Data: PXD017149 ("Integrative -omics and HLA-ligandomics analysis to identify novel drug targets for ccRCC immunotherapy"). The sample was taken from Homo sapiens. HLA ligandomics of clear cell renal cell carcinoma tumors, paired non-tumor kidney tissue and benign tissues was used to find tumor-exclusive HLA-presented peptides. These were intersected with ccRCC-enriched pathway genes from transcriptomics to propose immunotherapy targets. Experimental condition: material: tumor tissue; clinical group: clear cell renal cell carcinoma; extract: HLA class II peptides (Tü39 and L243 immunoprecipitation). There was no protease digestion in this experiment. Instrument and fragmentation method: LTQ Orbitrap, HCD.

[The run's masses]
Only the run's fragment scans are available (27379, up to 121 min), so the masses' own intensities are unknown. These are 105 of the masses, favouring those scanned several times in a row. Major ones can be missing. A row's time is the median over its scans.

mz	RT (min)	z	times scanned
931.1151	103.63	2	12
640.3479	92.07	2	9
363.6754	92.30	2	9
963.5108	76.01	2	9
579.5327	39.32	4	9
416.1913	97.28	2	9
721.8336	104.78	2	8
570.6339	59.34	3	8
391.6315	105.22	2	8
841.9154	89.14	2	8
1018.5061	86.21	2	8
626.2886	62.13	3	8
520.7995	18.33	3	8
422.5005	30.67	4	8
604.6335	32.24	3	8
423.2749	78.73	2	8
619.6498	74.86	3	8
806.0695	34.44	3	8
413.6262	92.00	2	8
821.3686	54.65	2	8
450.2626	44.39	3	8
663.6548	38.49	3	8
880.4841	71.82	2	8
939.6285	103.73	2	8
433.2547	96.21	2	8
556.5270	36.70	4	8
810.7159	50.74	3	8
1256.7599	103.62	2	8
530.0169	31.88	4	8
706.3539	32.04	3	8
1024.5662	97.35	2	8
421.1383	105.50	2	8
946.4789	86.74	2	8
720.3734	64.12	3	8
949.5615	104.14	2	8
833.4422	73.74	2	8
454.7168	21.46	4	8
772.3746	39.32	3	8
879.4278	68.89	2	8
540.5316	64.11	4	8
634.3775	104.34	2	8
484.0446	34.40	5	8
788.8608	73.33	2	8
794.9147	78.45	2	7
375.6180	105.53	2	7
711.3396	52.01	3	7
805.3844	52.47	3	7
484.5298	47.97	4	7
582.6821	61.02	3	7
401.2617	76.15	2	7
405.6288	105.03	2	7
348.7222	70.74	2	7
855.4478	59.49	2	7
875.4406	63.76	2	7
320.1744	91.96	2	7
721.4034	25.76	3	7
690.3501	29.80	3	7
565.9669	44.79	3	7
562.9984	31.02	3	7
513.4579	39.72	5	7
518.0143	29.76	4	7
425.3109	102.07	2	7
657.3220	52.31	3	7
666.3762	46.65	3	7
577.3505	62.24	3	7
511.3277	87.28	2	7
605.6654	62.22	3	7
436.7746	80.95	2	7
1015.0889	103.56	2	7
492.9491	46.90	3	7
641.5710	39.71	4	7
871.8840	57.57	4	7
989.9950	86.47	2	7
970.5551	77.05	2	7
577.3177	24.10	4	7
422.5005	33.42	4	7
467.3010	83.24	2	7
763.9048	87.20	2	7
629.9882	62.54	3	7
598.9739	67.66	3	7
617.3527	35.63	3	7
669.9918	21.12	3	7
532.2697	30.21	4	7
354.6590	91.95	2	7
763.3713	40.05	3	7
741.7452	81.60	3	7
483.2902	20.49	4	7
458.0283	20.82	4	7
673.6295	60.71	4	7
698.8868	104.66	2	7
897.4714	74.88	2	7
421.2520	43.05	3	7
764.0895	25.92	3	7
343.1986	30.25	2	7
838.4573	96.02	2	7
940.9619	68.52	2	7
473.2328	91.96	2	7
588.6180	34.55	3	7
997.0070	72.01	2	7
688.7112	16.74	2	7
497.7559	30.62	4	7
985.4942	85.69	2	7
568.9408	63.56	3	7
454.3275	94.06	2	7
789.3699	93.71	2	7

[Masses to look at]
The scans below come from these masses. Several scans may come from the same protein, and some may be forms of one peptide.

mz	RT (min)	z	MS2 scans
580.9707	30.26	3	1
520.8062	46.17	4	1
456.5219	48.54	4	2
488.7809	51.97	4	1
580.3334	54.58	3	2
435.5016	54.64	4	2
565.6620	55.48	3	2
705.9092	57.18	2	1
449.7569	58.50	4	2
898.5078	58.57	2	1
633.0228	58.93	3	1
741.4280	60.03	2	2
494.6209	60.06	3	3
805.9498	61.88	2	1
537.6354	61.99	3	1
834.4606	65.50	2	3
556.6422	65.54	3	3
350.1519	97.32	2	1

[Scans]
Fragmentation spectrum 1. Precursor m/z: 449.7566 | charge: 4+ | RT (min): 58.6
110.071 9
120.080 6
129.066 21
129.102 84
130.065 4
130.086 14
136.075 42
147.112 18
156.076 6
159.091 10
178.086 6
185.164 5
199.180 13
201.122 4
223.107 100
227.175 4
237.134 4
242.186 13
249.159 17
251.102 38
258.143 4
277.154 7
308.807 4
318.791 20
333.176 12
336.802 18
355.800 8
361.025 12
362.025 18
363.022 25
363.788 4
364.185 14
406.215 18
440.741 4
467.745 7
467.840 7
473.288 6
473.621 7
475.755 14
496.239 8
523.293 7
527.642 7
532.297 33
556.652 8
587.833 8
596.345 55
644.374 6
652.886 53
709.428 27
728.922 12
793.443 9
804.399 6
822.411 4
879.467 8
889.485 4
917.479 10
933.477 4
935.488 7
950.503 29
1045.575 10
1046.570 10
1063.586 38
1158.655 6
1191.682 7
Candidate: GASYILKLANRLYGEK (near certain)
Protein: Leukocyte elastase inhibitor (SERPINB1, P30740)
Peaks accounted for:
ion	m/z
int. SY-CO	223.107
y1-H2O	129.102
y10++	596.345
y11++	652.886
imm Y	136.075
y9	1063.586
int. SY	251.102
y9++	532.297
y8	950.503
y12++	709.428
b2	129.066
y1	147.112
int. YI-CO	249.159
y1-NH3	130.086
int. SYI	364.185
y8++	475.755
int. LK	242.186
int. IL-CO	199.180
y3	333.176
y9-H2O iso1	1046.570
y9-H2O	1045.575
y14+++	556.652
y10-NH3++	587.833
y7	879.467
y4	496.239
y10	1191.682
y13+++	527.642
int. YI	277.154
y12+++ iso1	473.621
y9-H2O++	523.293
y12+++	473.288
y11-NH3++	644.374
int. IL	227.175
y8-NH3	933.477
y2-H2O	258.143

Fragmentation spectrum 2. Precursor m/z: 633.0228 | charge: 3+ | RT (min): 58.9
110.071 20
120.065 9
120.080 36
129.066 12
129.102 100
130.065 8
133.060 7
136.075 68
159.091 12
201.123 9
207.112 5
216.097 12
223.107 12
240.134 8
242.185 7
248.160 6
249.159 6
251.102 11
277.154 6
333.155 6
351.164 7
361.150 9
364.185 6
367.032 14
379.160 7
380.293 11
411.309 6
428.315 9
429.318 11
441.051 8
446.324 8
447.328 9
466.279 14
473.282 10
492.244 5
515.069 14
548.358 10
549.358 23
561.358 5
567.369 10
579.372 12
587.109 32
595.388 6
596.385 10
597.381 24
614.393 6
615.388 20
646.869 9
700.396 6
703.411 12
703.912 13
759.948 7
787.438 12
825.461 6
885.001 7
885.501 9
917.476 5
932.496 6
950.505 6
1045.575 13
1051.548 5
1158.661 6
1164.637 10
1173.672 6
Relative to scan 1, this peptide measures about 101.05 Da heavier. The peaks in common include scan 1's b2. Moved by the same mass, divided by the ion's charge: that scan's y1 to 248.160 (y2 here), y8 to 1051.548 (y9 here), y9 to 1164.637 (y10 here), y10++ to 646.869 (y11++ here), y11++ to 703.411 (y12++ here).
Candidate: GASYILKLANRLYGEKT (near certain)
Protein: Leukocyte elastase inhibitor (SERPINB1, P30740)
Peaks accounted for:
ion	m/z
imm Y	136.075
y12++ iso1	703.912
y12++	703.411
b2	129.066
b3	216.097
y10	1164.637
y1	120.065
y15++ iso1	885.501
y11++	646.869
b4-H2O	361.150
y13++	759.948
a4	351.164
y15++	885.001
b4	379.160
b15++	825.461
int. SYI	364.185
y2	248.160
y9	1051.548
b5	492.244

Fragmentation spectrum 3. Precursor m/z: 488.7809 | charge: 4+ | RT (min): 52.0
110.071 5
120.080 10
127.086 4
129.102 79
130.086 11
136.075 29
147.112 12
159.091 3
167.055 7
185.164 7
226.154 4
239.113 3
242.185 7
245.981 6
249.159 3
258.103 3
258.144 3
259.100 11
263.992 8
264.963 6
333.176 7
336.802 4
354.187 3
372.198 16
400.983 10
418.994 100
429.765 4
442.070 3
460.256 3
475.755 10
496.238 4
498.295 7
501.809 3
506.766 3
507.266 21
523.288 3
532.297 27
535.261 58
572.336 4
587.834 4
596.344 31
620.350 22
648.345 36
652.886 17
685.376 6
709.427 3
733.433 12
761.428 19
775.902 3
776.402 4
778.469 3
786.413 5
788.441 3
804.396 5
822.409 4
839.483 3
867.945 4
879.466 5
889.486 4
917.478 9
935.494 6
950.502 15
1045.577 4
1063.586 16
Compared with scan 1, this peptide measures about 156.10 Da heavier. The peaks in common include that scan's y7, y8, y8++, y9, y9++, y10++, y11++ and y12++.
Candidate: RGASYILKLANRLYGEK (near certain)
Protein: Leukocyte elastase inhibitor (SERPINB1, P30740)
Peaks accounted for:
ion	m/z
y1-H2O	129.102
b5	535.261
b6	648.345
y10++	596.344
imm Y	136.075
y9++	532.297
a6	620.350
a5	507.266
b7	761.428
y11++	652.886
y9	1063.586
b4	372.198
y8	950.502
a7	733.433
y1	147.112
y1-NH3	130.086
y8++	475.755
int. LK	242.185
y3	333.176
y7	879.466
y9-H2O	1045.577
y4	496.238
y10-NH3++	587.834
b9++	501.809
b4-H2O	354.187
y2-H2O	258.144
y12++	709.427
y9-H2O++	523.288

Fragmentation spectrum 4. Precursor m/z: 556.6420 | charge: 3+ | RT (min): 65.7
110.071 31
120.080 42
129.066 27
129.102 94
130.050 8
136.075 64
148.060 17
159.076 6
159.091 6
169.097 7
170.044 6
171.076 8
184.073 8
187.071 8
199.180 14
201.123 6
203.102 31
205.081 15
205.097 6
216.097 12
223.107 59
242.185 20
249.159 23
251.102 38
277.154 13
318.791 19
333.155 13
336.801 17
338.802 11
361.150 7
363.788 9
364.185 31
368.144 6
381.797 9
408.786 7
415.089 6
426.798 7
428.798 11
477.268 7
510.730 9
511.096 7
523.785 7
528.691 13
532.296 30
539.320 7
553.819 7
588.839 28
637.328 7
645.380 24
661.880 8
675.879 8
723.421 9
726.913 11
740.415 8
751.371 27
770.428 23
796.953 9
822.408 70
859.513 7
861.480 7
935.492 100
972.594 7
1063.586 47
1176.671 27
Compared with scan 1, the neutral mass is about 128.09 Da lighter. Shared peaks include that scan's b2. Shifted by that mass: that scan's y3 to 205.081 (y2 here), y4 to 368.144 (y3 here), y7 to 751.371 (y6 here), y8 to 822.408 (y7 here), y9 to 935.492 (y8 here).
Candidate: GASYILKLANRLYGE (near certain)
Protein: Leukocyte elastase inhibitor (SERPINB1, P30740)
Peaks accounted for:
ion	m/z
y8	935.492
y7	822.408
imm Y	136.075
int. SY-CO	223.107
y9	1063.586
int. SY	251.102
int. SYI	364.185
y9++	532.296
y10++	588.839
y10	1176.671
b2	129.066
y6	751.371
y11++	645.380
y13++	770.428
int. YI-CO	249.159
int. LK	242.185
y1	148.060
y2	205.081
int. YI	277.154
b3	216.097
y12++	726.913
b13-H2O++	723.421
y2-H2O	187.071
y1-H2O	130.050
int. SYIL	477.268
b4-H2O	361.150
y5	637.328
y9-NH3++	523.785
int. AS	159.076
y3	368.144

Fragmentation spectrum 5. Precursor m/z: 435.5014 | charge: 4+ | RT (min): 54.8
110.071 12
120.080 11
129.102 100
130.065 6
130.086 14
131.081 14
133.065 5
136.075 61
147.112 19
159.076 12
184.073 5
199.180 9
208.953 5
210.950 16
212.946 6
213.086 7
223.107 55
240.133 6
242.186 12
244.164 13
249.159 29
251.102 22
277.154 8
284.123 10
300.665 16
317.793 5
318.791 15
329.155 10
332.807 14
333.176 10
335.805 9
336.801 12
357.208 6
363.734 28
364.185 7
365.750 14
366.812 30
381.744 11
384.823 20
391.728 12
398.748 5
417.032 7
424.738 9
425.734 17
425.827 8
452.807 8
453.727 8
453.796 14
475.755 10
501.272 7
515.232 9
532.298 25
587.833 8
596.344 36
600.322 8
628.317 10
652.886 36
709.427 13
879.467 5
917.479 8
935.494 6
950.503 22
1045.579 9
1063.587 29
Against scan 1, this peptide measures about 57.02 Da lighter. The peaks in common include that scan's y7, y8, y8++, y9, y9++, y10++, y11++ and y12++.
Candidate: ASYILKLANRLYGEK (near certain)
Protein: Leukocyte elastase inhibitor (SERPINB1, P30740)
Peaks accounted for:
ion	m/z
y1-H2O	129.102
imm Y	136.075
y11++	652.886
y10++	596.344
y9	1063.587
y9++	532.298
y8	950.503
y1	147.112
y1-NH3	130.086
a2	131.081
y12++	709.427
b2	159.076
y8++	475.755
y3	333.176
y9-H2O	1045.579
y10-NH3++	587.833
int. SYI	364.185
y7	879.467

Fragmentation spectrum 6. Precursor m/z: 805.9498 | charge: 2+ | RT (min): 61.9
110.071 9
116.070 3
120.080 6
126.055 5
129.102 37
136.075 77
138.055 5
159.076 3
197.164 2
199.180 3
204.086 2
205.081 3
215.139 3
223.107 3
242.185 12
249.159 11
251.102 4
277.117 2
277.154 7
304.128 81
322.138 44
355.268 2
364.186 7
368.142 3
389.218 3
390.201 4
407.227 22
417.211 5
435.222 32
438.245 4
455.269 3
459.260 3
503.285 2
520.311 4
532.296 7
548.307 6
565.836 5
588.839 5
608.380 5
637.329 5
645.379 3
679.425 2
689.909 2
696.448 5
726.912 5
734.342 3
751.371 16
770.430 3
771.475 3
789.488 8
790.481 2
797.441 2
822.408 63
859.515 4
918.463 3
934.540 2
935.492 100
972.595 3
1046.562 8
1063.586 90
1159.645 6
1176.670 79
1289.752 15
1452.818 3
Compared with scan 4, this peptide measures about 57.02 Da lighter. Recurring here: scan 4's y8, y9, y9++, y10, y10++, y11++, y12++ and y13++. Shifted by that mass: that scan's b3 to 159.076 (b2 here).
Candidate: ASYILKLANRLYGE (near certain)
Protein: Leukocyte elastase inhibitor (SERPINB1, P30740)
Peaks accounted for:
ion	m/z
y8	935.492
y9	1063.586
b3-H2O	304.128
y10	1176.670
imm Y	136.075
y7	822.408
b3	322.138
b4	435.222
a4	407.227
y6	751.371
y11	1289.752
int. LK	242.185
int. YI-CO	249.159
b7	789.488
y9-NH3	1046.562
y9++	532.296
int. SYI	364.186
int. YI	277.154
b5	548.307
y10-NH3	1159.645
b4-H2O	417.211
b10++	565.836
y10++	588.839
y12++	726.912
y5	637.329
a5	520.311
int. SY	251.102
y8-NH3	918.463
y12	1452.818
b7-H2O	771.475
int. SY-CO	223.107
y13++	770.430
b2	159.076
y3	368.142
int. LANR	455.269
y11++	645.379
y2	205.081
y6-NH3	734.342
int. ILK	355.268

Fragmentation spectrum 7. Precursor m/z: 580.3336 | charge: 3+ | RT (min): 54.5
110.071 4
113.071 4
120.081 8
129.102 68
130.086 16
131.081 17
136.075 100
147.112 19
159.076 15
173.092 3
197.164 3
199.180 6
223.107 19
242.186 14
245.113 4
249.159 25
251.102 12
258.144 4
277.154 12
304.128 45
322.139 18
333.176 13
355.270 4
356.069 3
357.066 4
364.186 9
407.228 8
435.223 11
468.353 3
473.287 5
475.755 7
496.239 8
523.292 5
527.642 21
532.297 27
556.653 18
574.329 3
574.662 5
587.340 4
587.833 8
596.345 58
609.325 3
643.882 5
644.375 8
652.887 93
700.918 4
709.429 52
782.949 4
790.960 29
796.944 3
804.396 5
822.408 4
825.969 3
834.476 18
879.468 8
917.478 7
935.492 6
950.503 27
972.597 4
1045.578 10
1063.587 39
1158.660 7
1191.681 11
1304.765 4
The same neutral mass as scan 5, at another charge and at about the same time. The peaks in common include that scan's y7, y8, y8++, y9, y9++, y10++, y11++ and y12++.
Candidate: ASYILKLANRLYGEK (near certain)
Protein: Leukocyte elastase inhibitor (SERPINB1, P30740)
Peaks accounted for:
ion	m/z
imm Y	136.075
y11++	652.887
y1-H2O	129.102
y10++	596.345
y12++	709.429
b3-H2O	304.128
y9	1063.587
y13++	790.960
y8	950.503
y9++	532.297
int. YI-CO	249.159
y13+++	527.642
y1	147.112
int. SY-CO	223.107
y14+++	556.653
y14++	834.476
b3	322.139
a2	131.081
y1-NH3	130.086
b2	159.076
int. LK	242.186
y3	333.176
int. SY	251.102
int. YI	277.154
y10	1191.681
b4	435.223
y9-H2O	1045.578
int. SYI	364.186
y10-NH3++	587.833
y7	879.468
a4	407.228
y4	496.239
y11-NH3++	644.375
y8++	475.755
y12+++	473.287
prec-NH3+++	574.662
y11-H2O++	643.882
y9-H2O++	523.292
y11	1304.765
y12-NH3++	700.918
y10-H2O++	587.340
y2-H2O	258.144
int. ILK	355.270
prec-H2O+++	574.329
b14++	796.944
y14-NH3++	825.969
y5	609.325
int. ILKL	468.353

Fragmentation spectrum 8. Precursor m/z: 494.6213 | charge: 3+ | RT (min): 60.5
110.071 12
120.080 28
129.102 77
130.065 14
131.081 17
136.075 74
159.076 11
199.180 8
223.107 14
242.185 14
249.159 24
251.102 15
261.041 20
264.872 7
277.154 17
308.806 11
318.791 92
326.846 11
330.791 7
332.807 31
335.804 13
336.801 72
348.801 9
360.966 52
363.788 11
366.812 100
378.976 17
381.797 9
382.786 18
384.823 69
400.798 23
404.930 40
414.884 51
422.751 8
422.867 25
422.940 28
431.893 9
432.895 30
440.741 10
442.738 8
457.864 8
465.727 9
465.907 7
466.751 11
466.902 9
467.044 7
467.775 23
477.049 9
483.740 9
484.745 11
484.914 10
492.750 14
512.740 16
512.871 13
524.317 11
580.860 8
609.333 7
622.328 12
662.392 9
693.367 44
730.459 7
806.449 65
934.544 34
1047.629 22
Compared with scan 6, the neutral mass is about 129.04 Da lighter. Shared peaks include that scan's b2. Moved by the same mass, divided by the ion's charge: that scan's y6 to 622.328 (y5 here), y7 to 693.367 (y6 here), y8 to 806.449 (y7 here), y9 to 934.544 (y8 here), y9++ to 467.775 (y8++ here).
Candidate: ASYILKLANRLYG (near certain)
Protein: Leukocyte elastase inhibitor (SERPINB1, P30740)
Peaks accounted for:
ion	m/z
imm Y	136.075
y7	806.449
y6	693.367
y8	934.544
y8++	467.775
y9	1047.629
a2	131.081
y5	622.328
y9++	524.317
b2	159.076
y11++	662.392
y10++	580.860

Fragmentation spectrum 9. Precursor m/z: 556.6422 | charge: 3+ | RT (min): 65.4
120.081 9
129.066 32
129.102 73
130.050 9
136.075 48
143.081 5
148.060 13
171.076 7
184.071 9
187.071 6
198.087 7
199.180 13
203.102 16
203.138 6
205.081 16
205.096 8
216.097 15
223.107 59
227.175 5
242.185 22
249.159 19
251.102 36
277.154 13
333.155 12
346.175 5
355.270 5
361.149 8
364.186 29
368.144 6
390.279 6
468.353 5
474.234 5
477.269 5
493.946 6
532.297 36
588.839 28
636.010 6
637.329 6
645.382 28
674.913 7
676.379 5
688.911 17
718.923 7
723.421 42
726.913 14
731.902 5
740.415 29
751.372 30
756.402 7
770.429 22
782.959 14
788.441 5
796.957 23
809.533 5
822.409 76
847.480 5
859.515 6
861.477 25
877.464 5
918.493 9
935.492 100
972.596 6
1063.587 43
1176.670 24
Same precursor as scan 4 and at about the same time. The peaks in common include scan 4's y8, y9, y9++, y10, y10++, y11++, y12++ and y13++.
Candidate: GASYILKLANRLYGE (near certain)
Protein: Leukocyte elastase inhibitor (SERPINB1, P30740)
Peaks accounted for:
ion	m/z
y8	935.492
y7	822.409
int. SY-CO	223.107
imm Y	136.075
y9	1063.587
b13-H2O++	723.421
y9++	532.297
int. SY	251.102
b2	129.066
y6	751.372
int. SYI	364.186
y10++	588.839
y11++	645.382
y10	1176.670
int. LK	242.185
y13++	770.429
int. YI-CO	249.159
y2	205.081
b3	216.097
y12++	726.913
int. IL-CO	199.180
y1	148.060
int. YI	277.154
y1-H2O	130.050
b4-H2O	361.149
b3-H2O	198.087
y3	368.144
y2-H2O	187.071
y5	637.329
int. ILKL	468.353
int. ILK	355.270
int. IL	227.175
int. SYIL	477.269
b5-H2O	474.234
int. SYI-H2O	346.175

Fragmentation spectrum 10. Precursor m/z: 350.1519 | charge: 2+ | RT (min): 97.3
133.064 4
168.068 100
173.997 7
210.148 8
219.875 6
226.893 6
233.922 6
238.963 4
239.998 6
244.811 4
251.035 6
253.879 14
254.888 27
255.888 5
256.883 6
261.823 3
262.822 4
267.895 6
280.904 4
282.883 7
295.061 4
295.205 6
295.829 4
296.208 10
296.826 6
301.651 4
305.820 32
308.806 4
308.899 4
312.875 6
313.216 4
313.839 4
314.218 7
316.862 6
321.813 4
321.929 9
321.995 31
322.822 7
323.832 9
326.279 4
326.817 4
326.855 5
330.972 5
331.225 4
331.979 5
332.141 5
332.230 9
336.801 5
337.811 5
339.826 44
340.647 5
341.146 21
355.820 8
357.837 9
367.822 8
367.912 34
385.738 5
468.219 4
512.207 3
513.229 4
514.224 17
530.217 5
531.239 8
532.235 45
Candidate: no confident match

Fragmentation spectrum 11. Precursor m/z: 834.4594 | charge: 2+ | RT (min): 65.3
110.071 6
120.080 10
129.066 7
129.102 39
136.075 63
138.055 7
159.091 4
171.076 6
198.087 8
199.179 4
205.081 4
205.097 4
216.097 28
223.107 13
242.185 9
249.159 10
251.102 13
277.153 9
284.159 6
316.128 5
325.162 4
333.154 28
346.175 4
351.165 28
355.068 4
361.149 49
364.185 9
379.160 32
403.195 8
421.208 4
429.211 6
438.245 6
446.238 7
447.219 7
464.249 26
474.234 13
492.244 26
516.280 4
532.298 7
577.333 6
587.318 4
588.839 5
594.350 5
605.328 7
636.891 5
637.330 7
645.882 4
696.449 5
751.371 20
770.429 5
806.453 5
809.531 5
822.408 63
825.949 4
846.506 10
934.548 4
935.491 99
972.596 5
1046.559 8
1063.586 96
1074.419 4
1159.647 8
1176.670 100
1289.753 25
Same neutral mass as scan 4, in a different charge state and at about the same time. Shared peaks include that scan's y6, y7, y8, y9, y9++, y10, y10++ and y13++.
Candidate: GASYILKLANRLYGE (near certain)
Protein: Leukocyte elastase inhibitor (SERPINB1, P30740)
Peaks accounted for:
ion	m/z
y10	1176.670
y8	935.491
y9	1063.586
imm Y	136.075
y7	822.408
b4-H2O	361.149
b4	379.160
b3	216.097
a4	351.165
a5	464.249
b5	492.244
y11	1289.753
y6	751.371
b5-H2O	474.234
int. SY-CO	223.107
int. SY	251.102
int. YI-CO	249.159
b8	846.506
int. SYI	364.185
int. LK	242.185
int. YI	277.153
y7-NH3++	403.195
y10-NH3	1159.647
y9-NH3	1046.559
b3-H2O	198.087
b6	605.328
y9++	532.298
b2	129.066
y5	637.330
a6	577.333
y10++	588.839
b11++	594.350
y13++	770.429
b6-H2O	587.318
y2	205.081
prec-NH3++	825.949
int. SYI-H2O	346.175

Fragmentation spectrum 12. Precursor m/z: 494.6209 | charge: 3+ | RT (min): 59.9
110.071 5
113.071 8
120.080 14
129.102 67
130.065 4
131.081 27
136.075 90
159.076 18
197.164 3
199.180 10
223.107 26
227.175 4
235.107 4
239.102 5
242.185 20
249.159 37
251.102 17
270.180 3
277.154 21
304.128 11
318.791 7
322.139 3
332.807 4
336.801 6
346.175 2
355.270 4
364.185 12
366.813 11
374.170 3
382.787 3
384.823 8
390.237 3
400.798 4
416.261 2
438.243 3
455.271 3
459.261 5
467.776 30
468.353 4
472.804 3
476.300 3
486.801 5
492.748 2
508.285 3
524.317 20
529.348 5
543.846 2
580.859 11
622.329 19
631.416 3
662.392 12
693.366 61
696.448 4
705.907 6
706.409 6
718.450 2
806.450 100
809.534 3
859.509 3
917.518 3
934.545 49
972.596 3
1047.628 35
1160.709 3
Same precursor as scan 8. Shared peaks include that scan's y6, y7, y8, y8++, y9, y9++, y10++ and y11++.
Candidate: ASYILKLANRLYG (near certain)
Protein: Leukocyte elastase inhibitor (SERPINB1, P30740)
Peaks accounted for:
ion	m/z
y7	806.450
imm Y	136.075
y6	693.366
y8	934.545
int. YI-CO	249.159
y9	1047.628
y8++	467.776
a2	131.081
int. SY-CO	223.107
int. YI	277.154
y9++	524.317
int. LK	242.185
y5	622.329
b2	159.076
int. SY	251.102
int. SYI	364.185
y11++	662.392
b3-H2O	304.128
y10++	580.859
int. IL-CO	199.180
y12++ iso1	706.409
y12++	705.907
y8-NH3++	459.261
y2	239.102
int. ILK	355.270
int. ILKL	468.353
int. IL	227.175
y4	508.285
int. LANR	455.271
y10	1160.709
y8-NH3	917.518
b3	322.139
int. YIL	390.237
int. SYI-H2O	346.175

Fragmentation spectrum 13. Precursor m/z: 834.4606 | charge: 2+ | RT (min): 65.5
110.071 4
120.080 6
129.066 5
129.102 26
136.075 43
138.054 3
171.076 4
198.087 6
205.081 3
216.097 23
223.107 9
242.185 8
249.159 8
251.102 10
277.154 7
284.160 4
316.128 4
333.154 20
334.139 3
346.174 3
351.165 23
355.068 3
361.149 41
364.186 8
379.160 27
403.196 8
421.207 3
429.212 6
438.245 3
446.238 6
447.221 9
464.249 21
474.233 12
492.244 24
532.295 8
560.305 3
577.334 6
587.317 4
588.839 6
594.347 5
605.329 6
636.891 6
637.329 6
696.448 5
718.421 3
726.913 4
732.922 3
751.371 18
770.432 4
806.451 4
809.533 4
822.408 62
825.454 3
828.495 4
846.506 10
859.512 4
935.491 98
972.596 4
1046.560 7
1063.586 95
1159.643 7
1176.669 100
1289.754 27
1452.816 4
The same neutral mass as scan 9, in a different charge state and at about the same time. The peaks in common include that scan's y7, y8, y9, y9++, y10, y10++, y12++ and y13++.
Candidate: GASYILKLANRLYGE (near certain)
Protein: Leukocyte elastase inhibitor (SERPINB1, P30740)
Peaks accounted for:
ion	m/z
y10	1176.669
y8	935.491
y9	1063.586
y7	822.408
imm Y	136.075
b4-H2O	361.149
b4	379.160
y11	1289.754
b5	492.244
a4	351.165
b3	216.097
a5	464.249
y6	751.371
b5-H2O	474.233
b8	846.506
int. SY	251.102
int. SY-CO	223.107
int. SYI	364.186
y9++	532.295
y7-NH3++	403.196
int. YI-CO	249.159
int. LK	242.185
y10-NH3	1159.643
y9-NH3	1046.560
int. YI	277.154
b3-H2O	198.087
a6	577.334
y5	637.329
y10++	588.839
b6	605.329
b2	129.066
b11++	594.347
b6-H2O	587.317
y12	1452.816
y13++	770.432
b8-H2O	828.495
y12++	726.913
int. SYI-H2O	346.174
y2	205.081
prec-H2O++	825.454

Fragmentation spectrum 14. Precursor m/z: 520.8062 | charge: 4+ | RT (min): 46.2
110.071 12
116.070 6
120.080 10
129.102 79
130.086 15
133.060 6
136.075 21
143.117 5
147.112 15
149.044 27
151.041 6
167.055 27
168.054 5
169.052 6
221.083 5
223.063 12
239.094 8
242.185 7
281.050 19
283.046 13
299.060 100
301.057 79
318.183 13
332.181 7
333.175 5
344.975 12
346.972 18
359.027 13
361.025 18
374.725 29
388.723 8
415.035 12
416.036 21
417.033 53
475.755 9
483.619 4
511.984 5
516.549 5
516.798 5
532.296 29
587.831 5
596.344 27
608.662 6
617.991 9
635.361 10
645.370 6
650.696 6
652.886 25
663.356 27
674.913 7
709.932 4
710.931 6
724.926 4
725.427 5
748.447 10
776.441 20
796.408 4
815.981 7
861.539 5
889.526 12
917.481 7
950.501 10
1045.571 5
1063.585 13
Relative to scan 3, this peptide measures about 128.10 Da heavier. The peaks in common include scan 3's y1, y3, y8, y8++, y9, y9++, y10++ and y11++. Shifted by that mass: scan 3's b5 to 663.356 (b6 here), b6 to 776.441 (b7 here), b7 to 889.526 (b8 here).
Candidate: KRGASYILKLANRLYGEK (very likely)
Protein: Leukocyte elastase inhibitor (SERPINB1, P30740)
Peaks accounted for:
ion	m/z
y1-H2O	129.102
y9++	532.296
y10++	596.344
b6	663.356
y11++	652.886
imm Y	136.075
b7	776.441
y1-NH3	130.086
y1	147.112
y9	1063.585
b8	889.526
a7	748.447
a6	635.361
y8	950.501
y8++	475.755
b7++	388.723
b6++	332.181
b17+++	645.370
prec-NH3++++ iso1	516.798
prec-NH3++++	516.549
y3	333.175
y9-H2O	1045.571
y10-NH3++	587.831

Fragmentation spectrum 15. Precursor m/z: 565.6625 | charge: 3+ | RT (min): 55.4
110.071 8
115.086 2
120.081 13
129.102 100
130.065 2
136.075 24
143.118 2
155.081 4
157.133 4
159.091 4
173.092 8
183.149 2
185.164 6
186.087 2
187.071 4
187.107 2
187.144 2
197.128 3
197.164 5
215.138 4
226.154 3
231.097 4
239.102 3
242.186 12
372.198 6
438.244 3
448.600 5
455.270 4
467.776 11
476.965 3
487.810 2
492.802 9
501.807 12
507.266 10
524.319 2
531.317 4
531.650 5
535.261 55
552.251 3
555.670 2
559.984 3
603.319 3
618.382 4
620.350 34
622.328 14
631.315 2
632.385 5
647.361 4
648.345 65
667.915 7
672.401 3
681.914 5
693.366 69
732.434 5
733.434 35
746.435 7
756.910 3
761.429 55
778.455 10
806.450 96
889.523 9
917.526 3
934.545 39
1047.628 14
Relative to scan 8, this peptide measures about 213.12 Da heavier. Shared peaks include scan 8's y5, y6, y7, y8, y8++, y9 and y9++. Moved by the same mass: that scan's b2 to 372.198 (b4 here).
Candidate: RGASYILKLANRLYG (near certain)
Protein: Leukocyte elastase inhibitor (SERPINB1, P30740)
Peaks accounted for:
ion	m/z
y7	806.450
y6	693.366
b6	648.345
b5	535.261
b7	761.429
y8	934.545
a7	733.434
a6	620.350
imm Y	136.075
y5	622.328
y9	1047.628
b9++	501.807
int. LK	242.186
y8++	467.776
a5	507.266
b8	889.523
b9-H2O++	492.802
b4	372.198
int. LANR	455.270
y2	239.102
prec-NH3+++	559.984
y8-NH3	917.526
b12++	672.401
y9++	524.319
b6-NH3	631.315
int. AN	186.087

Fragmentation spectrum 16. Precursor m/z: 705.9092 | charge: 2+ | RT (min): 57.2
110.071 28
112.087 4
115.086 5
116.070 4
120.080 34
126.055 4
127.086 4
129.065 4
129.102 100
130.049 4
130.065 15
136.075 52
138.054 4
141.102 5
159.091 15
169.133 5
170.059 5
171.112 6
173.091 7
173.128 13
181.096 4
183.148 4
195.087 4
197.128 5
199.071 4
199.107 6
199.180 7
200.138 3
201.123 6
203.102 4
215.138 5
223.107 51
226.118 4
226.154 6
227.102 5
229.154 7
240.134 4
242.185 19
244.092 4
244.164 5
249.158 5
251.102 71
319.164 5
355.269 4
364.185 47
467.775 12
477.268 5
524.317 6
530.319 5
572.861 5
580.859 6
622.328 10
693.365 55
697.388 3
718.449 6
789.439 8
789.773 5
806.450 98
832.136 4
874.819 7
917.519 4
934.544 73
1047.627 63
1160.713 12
Compared with scan 12, the neutral mass is about 71.04 Da lighter. The peaks in common include that scan's y6, y7, y8, y8++, y9, y9++, y10 and y10++. Moved by the same mass: that scan's b3 to 251.102 (b2 here).
Candidate: SYILKLANRLYG (near certain)
Protein: Leukocyte elastase inhibitor (SERPINB1, P30740)
Peaks accounted for:
ion	m/z
y7	806.450
y8	934.544
b2	251.102
y9	1047.627
y6	693.365
imm Y	136.075
a2	223.107
b3	364.185
int. LK	242.185
y10	1160.713
y8++	467.775
y5	622.328
y10++	580.859
b6	718.449
y9++	524.317
b9++	530.319
b4	477.268
y8-NH3	917.519
imm R-NH3	112.087
int. ILK	355.269
prec-NH3++	697.388

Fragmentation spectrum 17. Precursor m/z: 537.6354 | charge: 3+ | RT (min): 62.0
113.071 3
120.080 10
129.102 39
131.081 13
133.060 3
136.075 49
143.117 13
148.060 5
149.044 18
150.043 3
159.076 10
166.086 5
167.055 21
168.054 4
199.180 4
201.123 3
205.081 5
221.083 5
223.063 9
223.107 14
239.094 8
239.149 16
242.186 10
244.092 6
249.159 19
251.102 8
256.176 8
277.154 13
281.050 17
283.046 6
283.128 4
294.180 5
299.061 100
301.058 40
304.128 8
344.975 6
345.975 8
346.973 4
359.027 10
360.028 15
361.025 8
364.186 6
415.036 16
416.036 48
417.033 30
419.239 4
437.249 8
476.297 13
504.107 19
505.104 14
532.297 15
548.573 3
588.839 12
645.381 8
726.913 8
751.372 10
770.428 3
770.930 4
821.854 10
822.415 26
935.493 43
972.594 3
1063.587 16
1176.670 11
The same neutral mass as scan 6, at another charge and at about the same time. Recurring here: that scan's y8, y9, y9++, y10, y10++, y11++, y12++ and y13++.
Candidate: ASYILKLANRLYGE (near certain)
Protein: Leukocyte elastase inhibitor (SERPINB1, P30740)
Peaks accounted for:
ion	m/z
imm Y	136.075
y8	935.493
y7	822.415
y9	1063.587
y9++	532.297
a2	131.081
y10++	588.839
y10	1176.670
y6	751.372
b2	159.076
y12++	726.913
y11++	645.381
b3-H2O	304.128
int. SYI	364.186
y2	205.081
y1	148.060
y13++ iso1	770.930
y13++	770.428

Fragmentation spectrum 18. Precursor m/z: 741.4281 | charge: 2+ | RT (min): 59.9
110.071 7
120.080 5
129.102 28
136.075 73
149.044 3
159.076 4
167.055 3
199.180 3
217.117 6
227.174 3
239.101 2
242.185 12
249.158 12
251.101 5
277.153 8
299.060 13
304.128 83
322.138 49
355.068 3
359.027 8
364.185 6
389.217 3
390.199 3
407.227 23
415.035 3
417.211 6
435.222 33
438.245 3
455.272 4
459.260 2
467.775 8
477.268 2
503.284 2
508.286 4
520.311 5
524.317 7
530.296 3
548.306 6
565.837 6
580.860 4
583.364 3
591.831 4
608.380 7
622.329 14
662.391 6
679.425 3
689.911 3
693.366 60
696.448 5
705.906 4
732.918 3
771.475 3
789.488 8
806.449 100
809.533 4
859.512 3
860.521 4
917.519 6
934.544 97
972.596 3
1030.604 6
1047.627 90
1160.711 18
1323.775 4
Same neutral mass as scan 8, in a different charge state. The peaks in common include scan 8's y6, y7, y8, y8++, y9, y9++, y10++ and y11++.
Candidate: ASYILKLANRLYG (near certain)
Protein: Leukocyte elastase inhibitor (SERPINB1, P30740)
Peaks accounted for:
ion	m/z
y7	806.449
y8	934.544
y9	1047.627
b3-H2O	304.128
imm Y	136.075
y6	693.366
b3	322.138
b4	435.222
a4	407.227
y10	1160.711
y5	622.329
int. YI-CO	249.158
int. LK	242.185
b7	789.488
y8++	467.775
int. YI	277.153
y9++	524.317
y11++	662.391
int. SYI	364.185
b5	548.306
b10++	565.837
y9-NH3	1030.604
y8-NH3	917.519
b4-H2O	417.211
int. SY	251.101
a5	520.311
y4	508.286
b2	159.076
y11	1323.775
int. LANR	455.272
y10++	580.860
b8	860.521
y12++	705.906
b7-H2O	771.475
int. IL-CO	199.180
prec-NH3++	732.918
int. IL	227.174
b5-H2O	530.296
y8-NH3++	459.260
y2	239.101
int. SYIL	477.268

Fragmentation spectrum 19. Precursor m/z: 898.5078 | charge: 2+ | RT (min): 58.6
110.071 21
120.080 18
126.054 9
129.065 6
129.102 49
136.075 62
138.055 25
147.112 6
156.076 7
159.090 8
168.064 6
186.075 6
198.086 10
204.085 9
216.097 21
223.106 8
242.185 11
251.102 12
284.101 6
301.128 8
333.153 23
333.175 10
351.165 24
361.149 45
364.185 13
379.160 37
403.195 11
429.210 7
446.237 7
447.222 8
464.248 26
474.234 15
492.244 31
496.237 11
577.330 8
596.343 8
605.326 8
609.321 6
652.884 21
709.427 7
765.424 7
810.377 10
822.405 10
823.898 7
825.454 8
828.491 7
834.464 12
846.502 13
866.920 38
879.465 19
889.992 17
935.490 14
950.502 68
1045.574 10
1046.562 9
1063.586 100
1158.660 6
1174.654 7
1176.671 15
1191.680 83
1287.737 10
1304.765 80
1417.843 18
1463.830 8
The same neutral mass as scan 1, at another charge and at about the same time. Shared peaks include scan 1's y4, y7, y8, y9, y10, y10++, y11++ and y12++.
Candidate: GASYILKLANRLYGEK (near certain)
Protein: Leukocyte elastase inhibitor (SERPINB1, P30740)
Peaks accounted for:
ion	m/z
y9	1063.586
y10	1191.680
y11	1304.765
y8	950.502
imm Y	136.075
y1-H2O	129.102
b4-H2O	361.149
b4	379.160
b5	492.244
a5	464.248
a4	351.165
y11++	652.884
b3	216.097
y7	879.465
y12	1417.843
prec-NH3++	889.992
b5-H2O	474.234
int. SYI	364.185
b8	846.502
int. SY	251.102
int. LK	242.185
y4	496.237
y11-NH3	1287.737
b3-H2O	198.086
y3	333.175
y9-H2O	1045.574
y9-NH3	1046.562
b13	1463.830
b15++	825.454
int. SY-CO	223.106
y10++	596.343
a6	577.330
b6	605.326
y6	765.424
y10-NH3	1174.654
b8-H2O	828.491
y12++	709.427
b2	129.065
y1	147.112
y5	609.321

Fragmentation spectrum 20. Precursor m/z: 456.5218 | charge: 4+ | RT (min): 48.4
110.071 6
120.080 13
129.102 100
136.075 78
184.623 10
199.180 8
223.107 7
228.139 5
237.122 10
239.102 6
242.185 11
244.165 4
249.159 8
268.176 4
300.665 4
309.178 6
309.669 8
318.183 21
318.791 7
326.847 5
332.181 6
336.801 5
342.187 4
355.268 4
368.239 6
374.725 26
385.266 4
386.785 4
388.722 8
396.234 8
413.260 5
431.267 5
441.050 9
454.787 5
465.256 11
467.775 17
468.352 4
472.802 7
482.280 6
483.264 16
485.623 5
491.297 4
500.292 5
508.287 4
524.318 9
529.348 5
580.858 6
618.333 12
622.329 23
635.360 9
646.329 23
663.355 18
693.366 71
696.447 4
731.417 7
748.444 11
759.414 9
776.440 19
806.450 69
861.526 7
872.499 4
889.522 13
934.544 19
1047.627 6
Compared with scan 15, this peptide measures about 128.09 Da heavier. Shared peaks include scan 15's y2, y5, y6, y7, y8, y8++, y9 and y9++. Moved by the same mass: scan 15's b4 to 500.292 (b5 here), b5 to 663.355 (b6 here), b6 to 776.440 (b7 here), b7 to 889.522 (b8 here).
Candidate: KRGASYILKLANRLYG (near certain)
Protein: Leukocyte elastase inhibitor (SERPINB1, P30740)
Peaks accounted for:
ion	m/z
imm Y	136.075
y6	693.366
y7	806.450
y5	622.329
b6-NH3	646.329
y8	934.544
b7	776.440
b6	663.355
y8++	467.775
b5-NH3	483.264
b8	889.522
int. LK	242.185
a7	748.444
y9++	524.318
a6	635.360
b7-NH3	759.414
b4-NH3	396.234
b7++	388.722
a8	861.526
b5-H2O	482.280
b6++	332.181
y10++	580.858
y2	239.102
y9	1047.627
b4	413.260
b5	500.292
int. ILKL	468.352
int. ANR	342.187
b2-NH3	268.176
b13+++	491.297
b8-NH3	872.499
int. ILK	355.268
a4	385.266
y4	508.287

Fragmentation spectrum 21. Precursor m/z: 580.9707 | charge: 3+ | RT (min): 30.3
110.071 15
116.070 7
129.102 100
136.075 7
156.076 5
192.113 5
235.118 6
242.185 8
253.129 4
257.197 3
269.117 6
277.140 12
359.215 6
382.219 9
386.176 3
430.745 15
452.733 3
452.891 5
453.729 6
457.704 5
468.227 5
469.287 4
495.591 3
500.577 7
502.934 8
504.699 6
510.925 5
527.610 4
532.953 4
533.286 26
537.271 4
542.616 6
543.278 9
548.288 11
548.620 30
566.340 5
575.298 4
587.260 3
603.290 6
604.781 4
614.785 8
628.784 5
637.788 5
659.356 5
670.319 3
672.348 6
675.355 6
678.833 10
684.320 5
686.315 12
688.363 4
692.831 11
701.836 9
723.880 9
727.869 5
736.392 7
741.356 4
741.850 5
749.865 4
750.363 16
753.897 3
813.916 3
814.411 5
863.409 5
Candidate: KIKMIDMPVERM[Oxidation]HP (toss-up); or KIKMIDM[Oxidation]PVERMHP (long shot); or KIKM[Oxidation]IDMPVERMHP (long shot)
The fragments leave the site open.
Protein: RNA-binding protein with serine-rich domain 1 (RNPS1, Q15287), if the peptide is right
Peaks accounted for (top candidate):
ion	m/z
y12++	750.363
imm H	110.071
b7++	430.745
y11++	686.315
b2	242.185
y1	116.070
y12+++	500.577
y2-H2O	235.118
y7-H2O	863.409
y12-NH3++	741.850
y2	253.129
y12-H2O++	741.356
prec-NH3+++	575.298

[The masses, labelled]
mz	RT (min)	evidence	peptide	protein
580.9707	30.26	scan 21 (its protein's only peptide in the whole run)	KIKMIDMPVERM[Oxidation]HP (only a guess)	RNPS1, if the peptide is right (rests on one peptide)
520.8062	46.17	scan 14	KRGASYILKLANRLYGEK	SERPINB1
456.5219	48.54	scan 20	KRGASYILKLANRLYG	SERPINB1
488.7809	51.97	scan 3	RGASYILKLANRLYGEK	SERPINB1
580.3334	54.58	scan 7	ASYILKLANRLYGEK	SERPINB1
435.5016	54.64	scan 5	ASYILKLANRLYGEK	SERPINB1
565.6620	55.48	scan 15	RGASYILKLANRLYG	SERPINB1
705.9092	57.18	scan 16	SYILKLANRLYG	SERPINB1
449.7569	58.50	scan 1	GASYILKLANRLYGEK	SERPINB1
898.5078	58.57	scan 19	GASYILKLANRLYGEK	SERPINB1
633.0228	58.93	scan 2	GASYILKLANRLYGEKT	SERPINB1
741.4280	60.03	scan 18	ASYILKLANRLYG	SERPINB1
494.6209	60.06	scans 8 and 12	ASYILKLANRLYG	SERPINB1
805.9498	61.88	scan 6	ASYILKLANRLYGE	SERPINB1
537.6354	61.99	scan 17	ASYILKLANRLYGE	SERPINB1
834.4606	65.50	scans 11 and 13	GASYILKLANRLYGE	SERPINB1
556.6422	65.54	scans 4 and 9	GASYILKLANRLYGE	SERPINB1
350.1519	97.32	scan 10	unknown	-

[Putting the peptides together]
- Scans 1, 2, 3, 4, 5, 6, 7, 8, 9, 11, 12, 13, 14, 15, 16, 17, 18, 19 and 20: 11 peptides of Leukocyte elastase inhibitor (SERPINB1, P30740). These scans cover residues 79-97 of its 379 residues.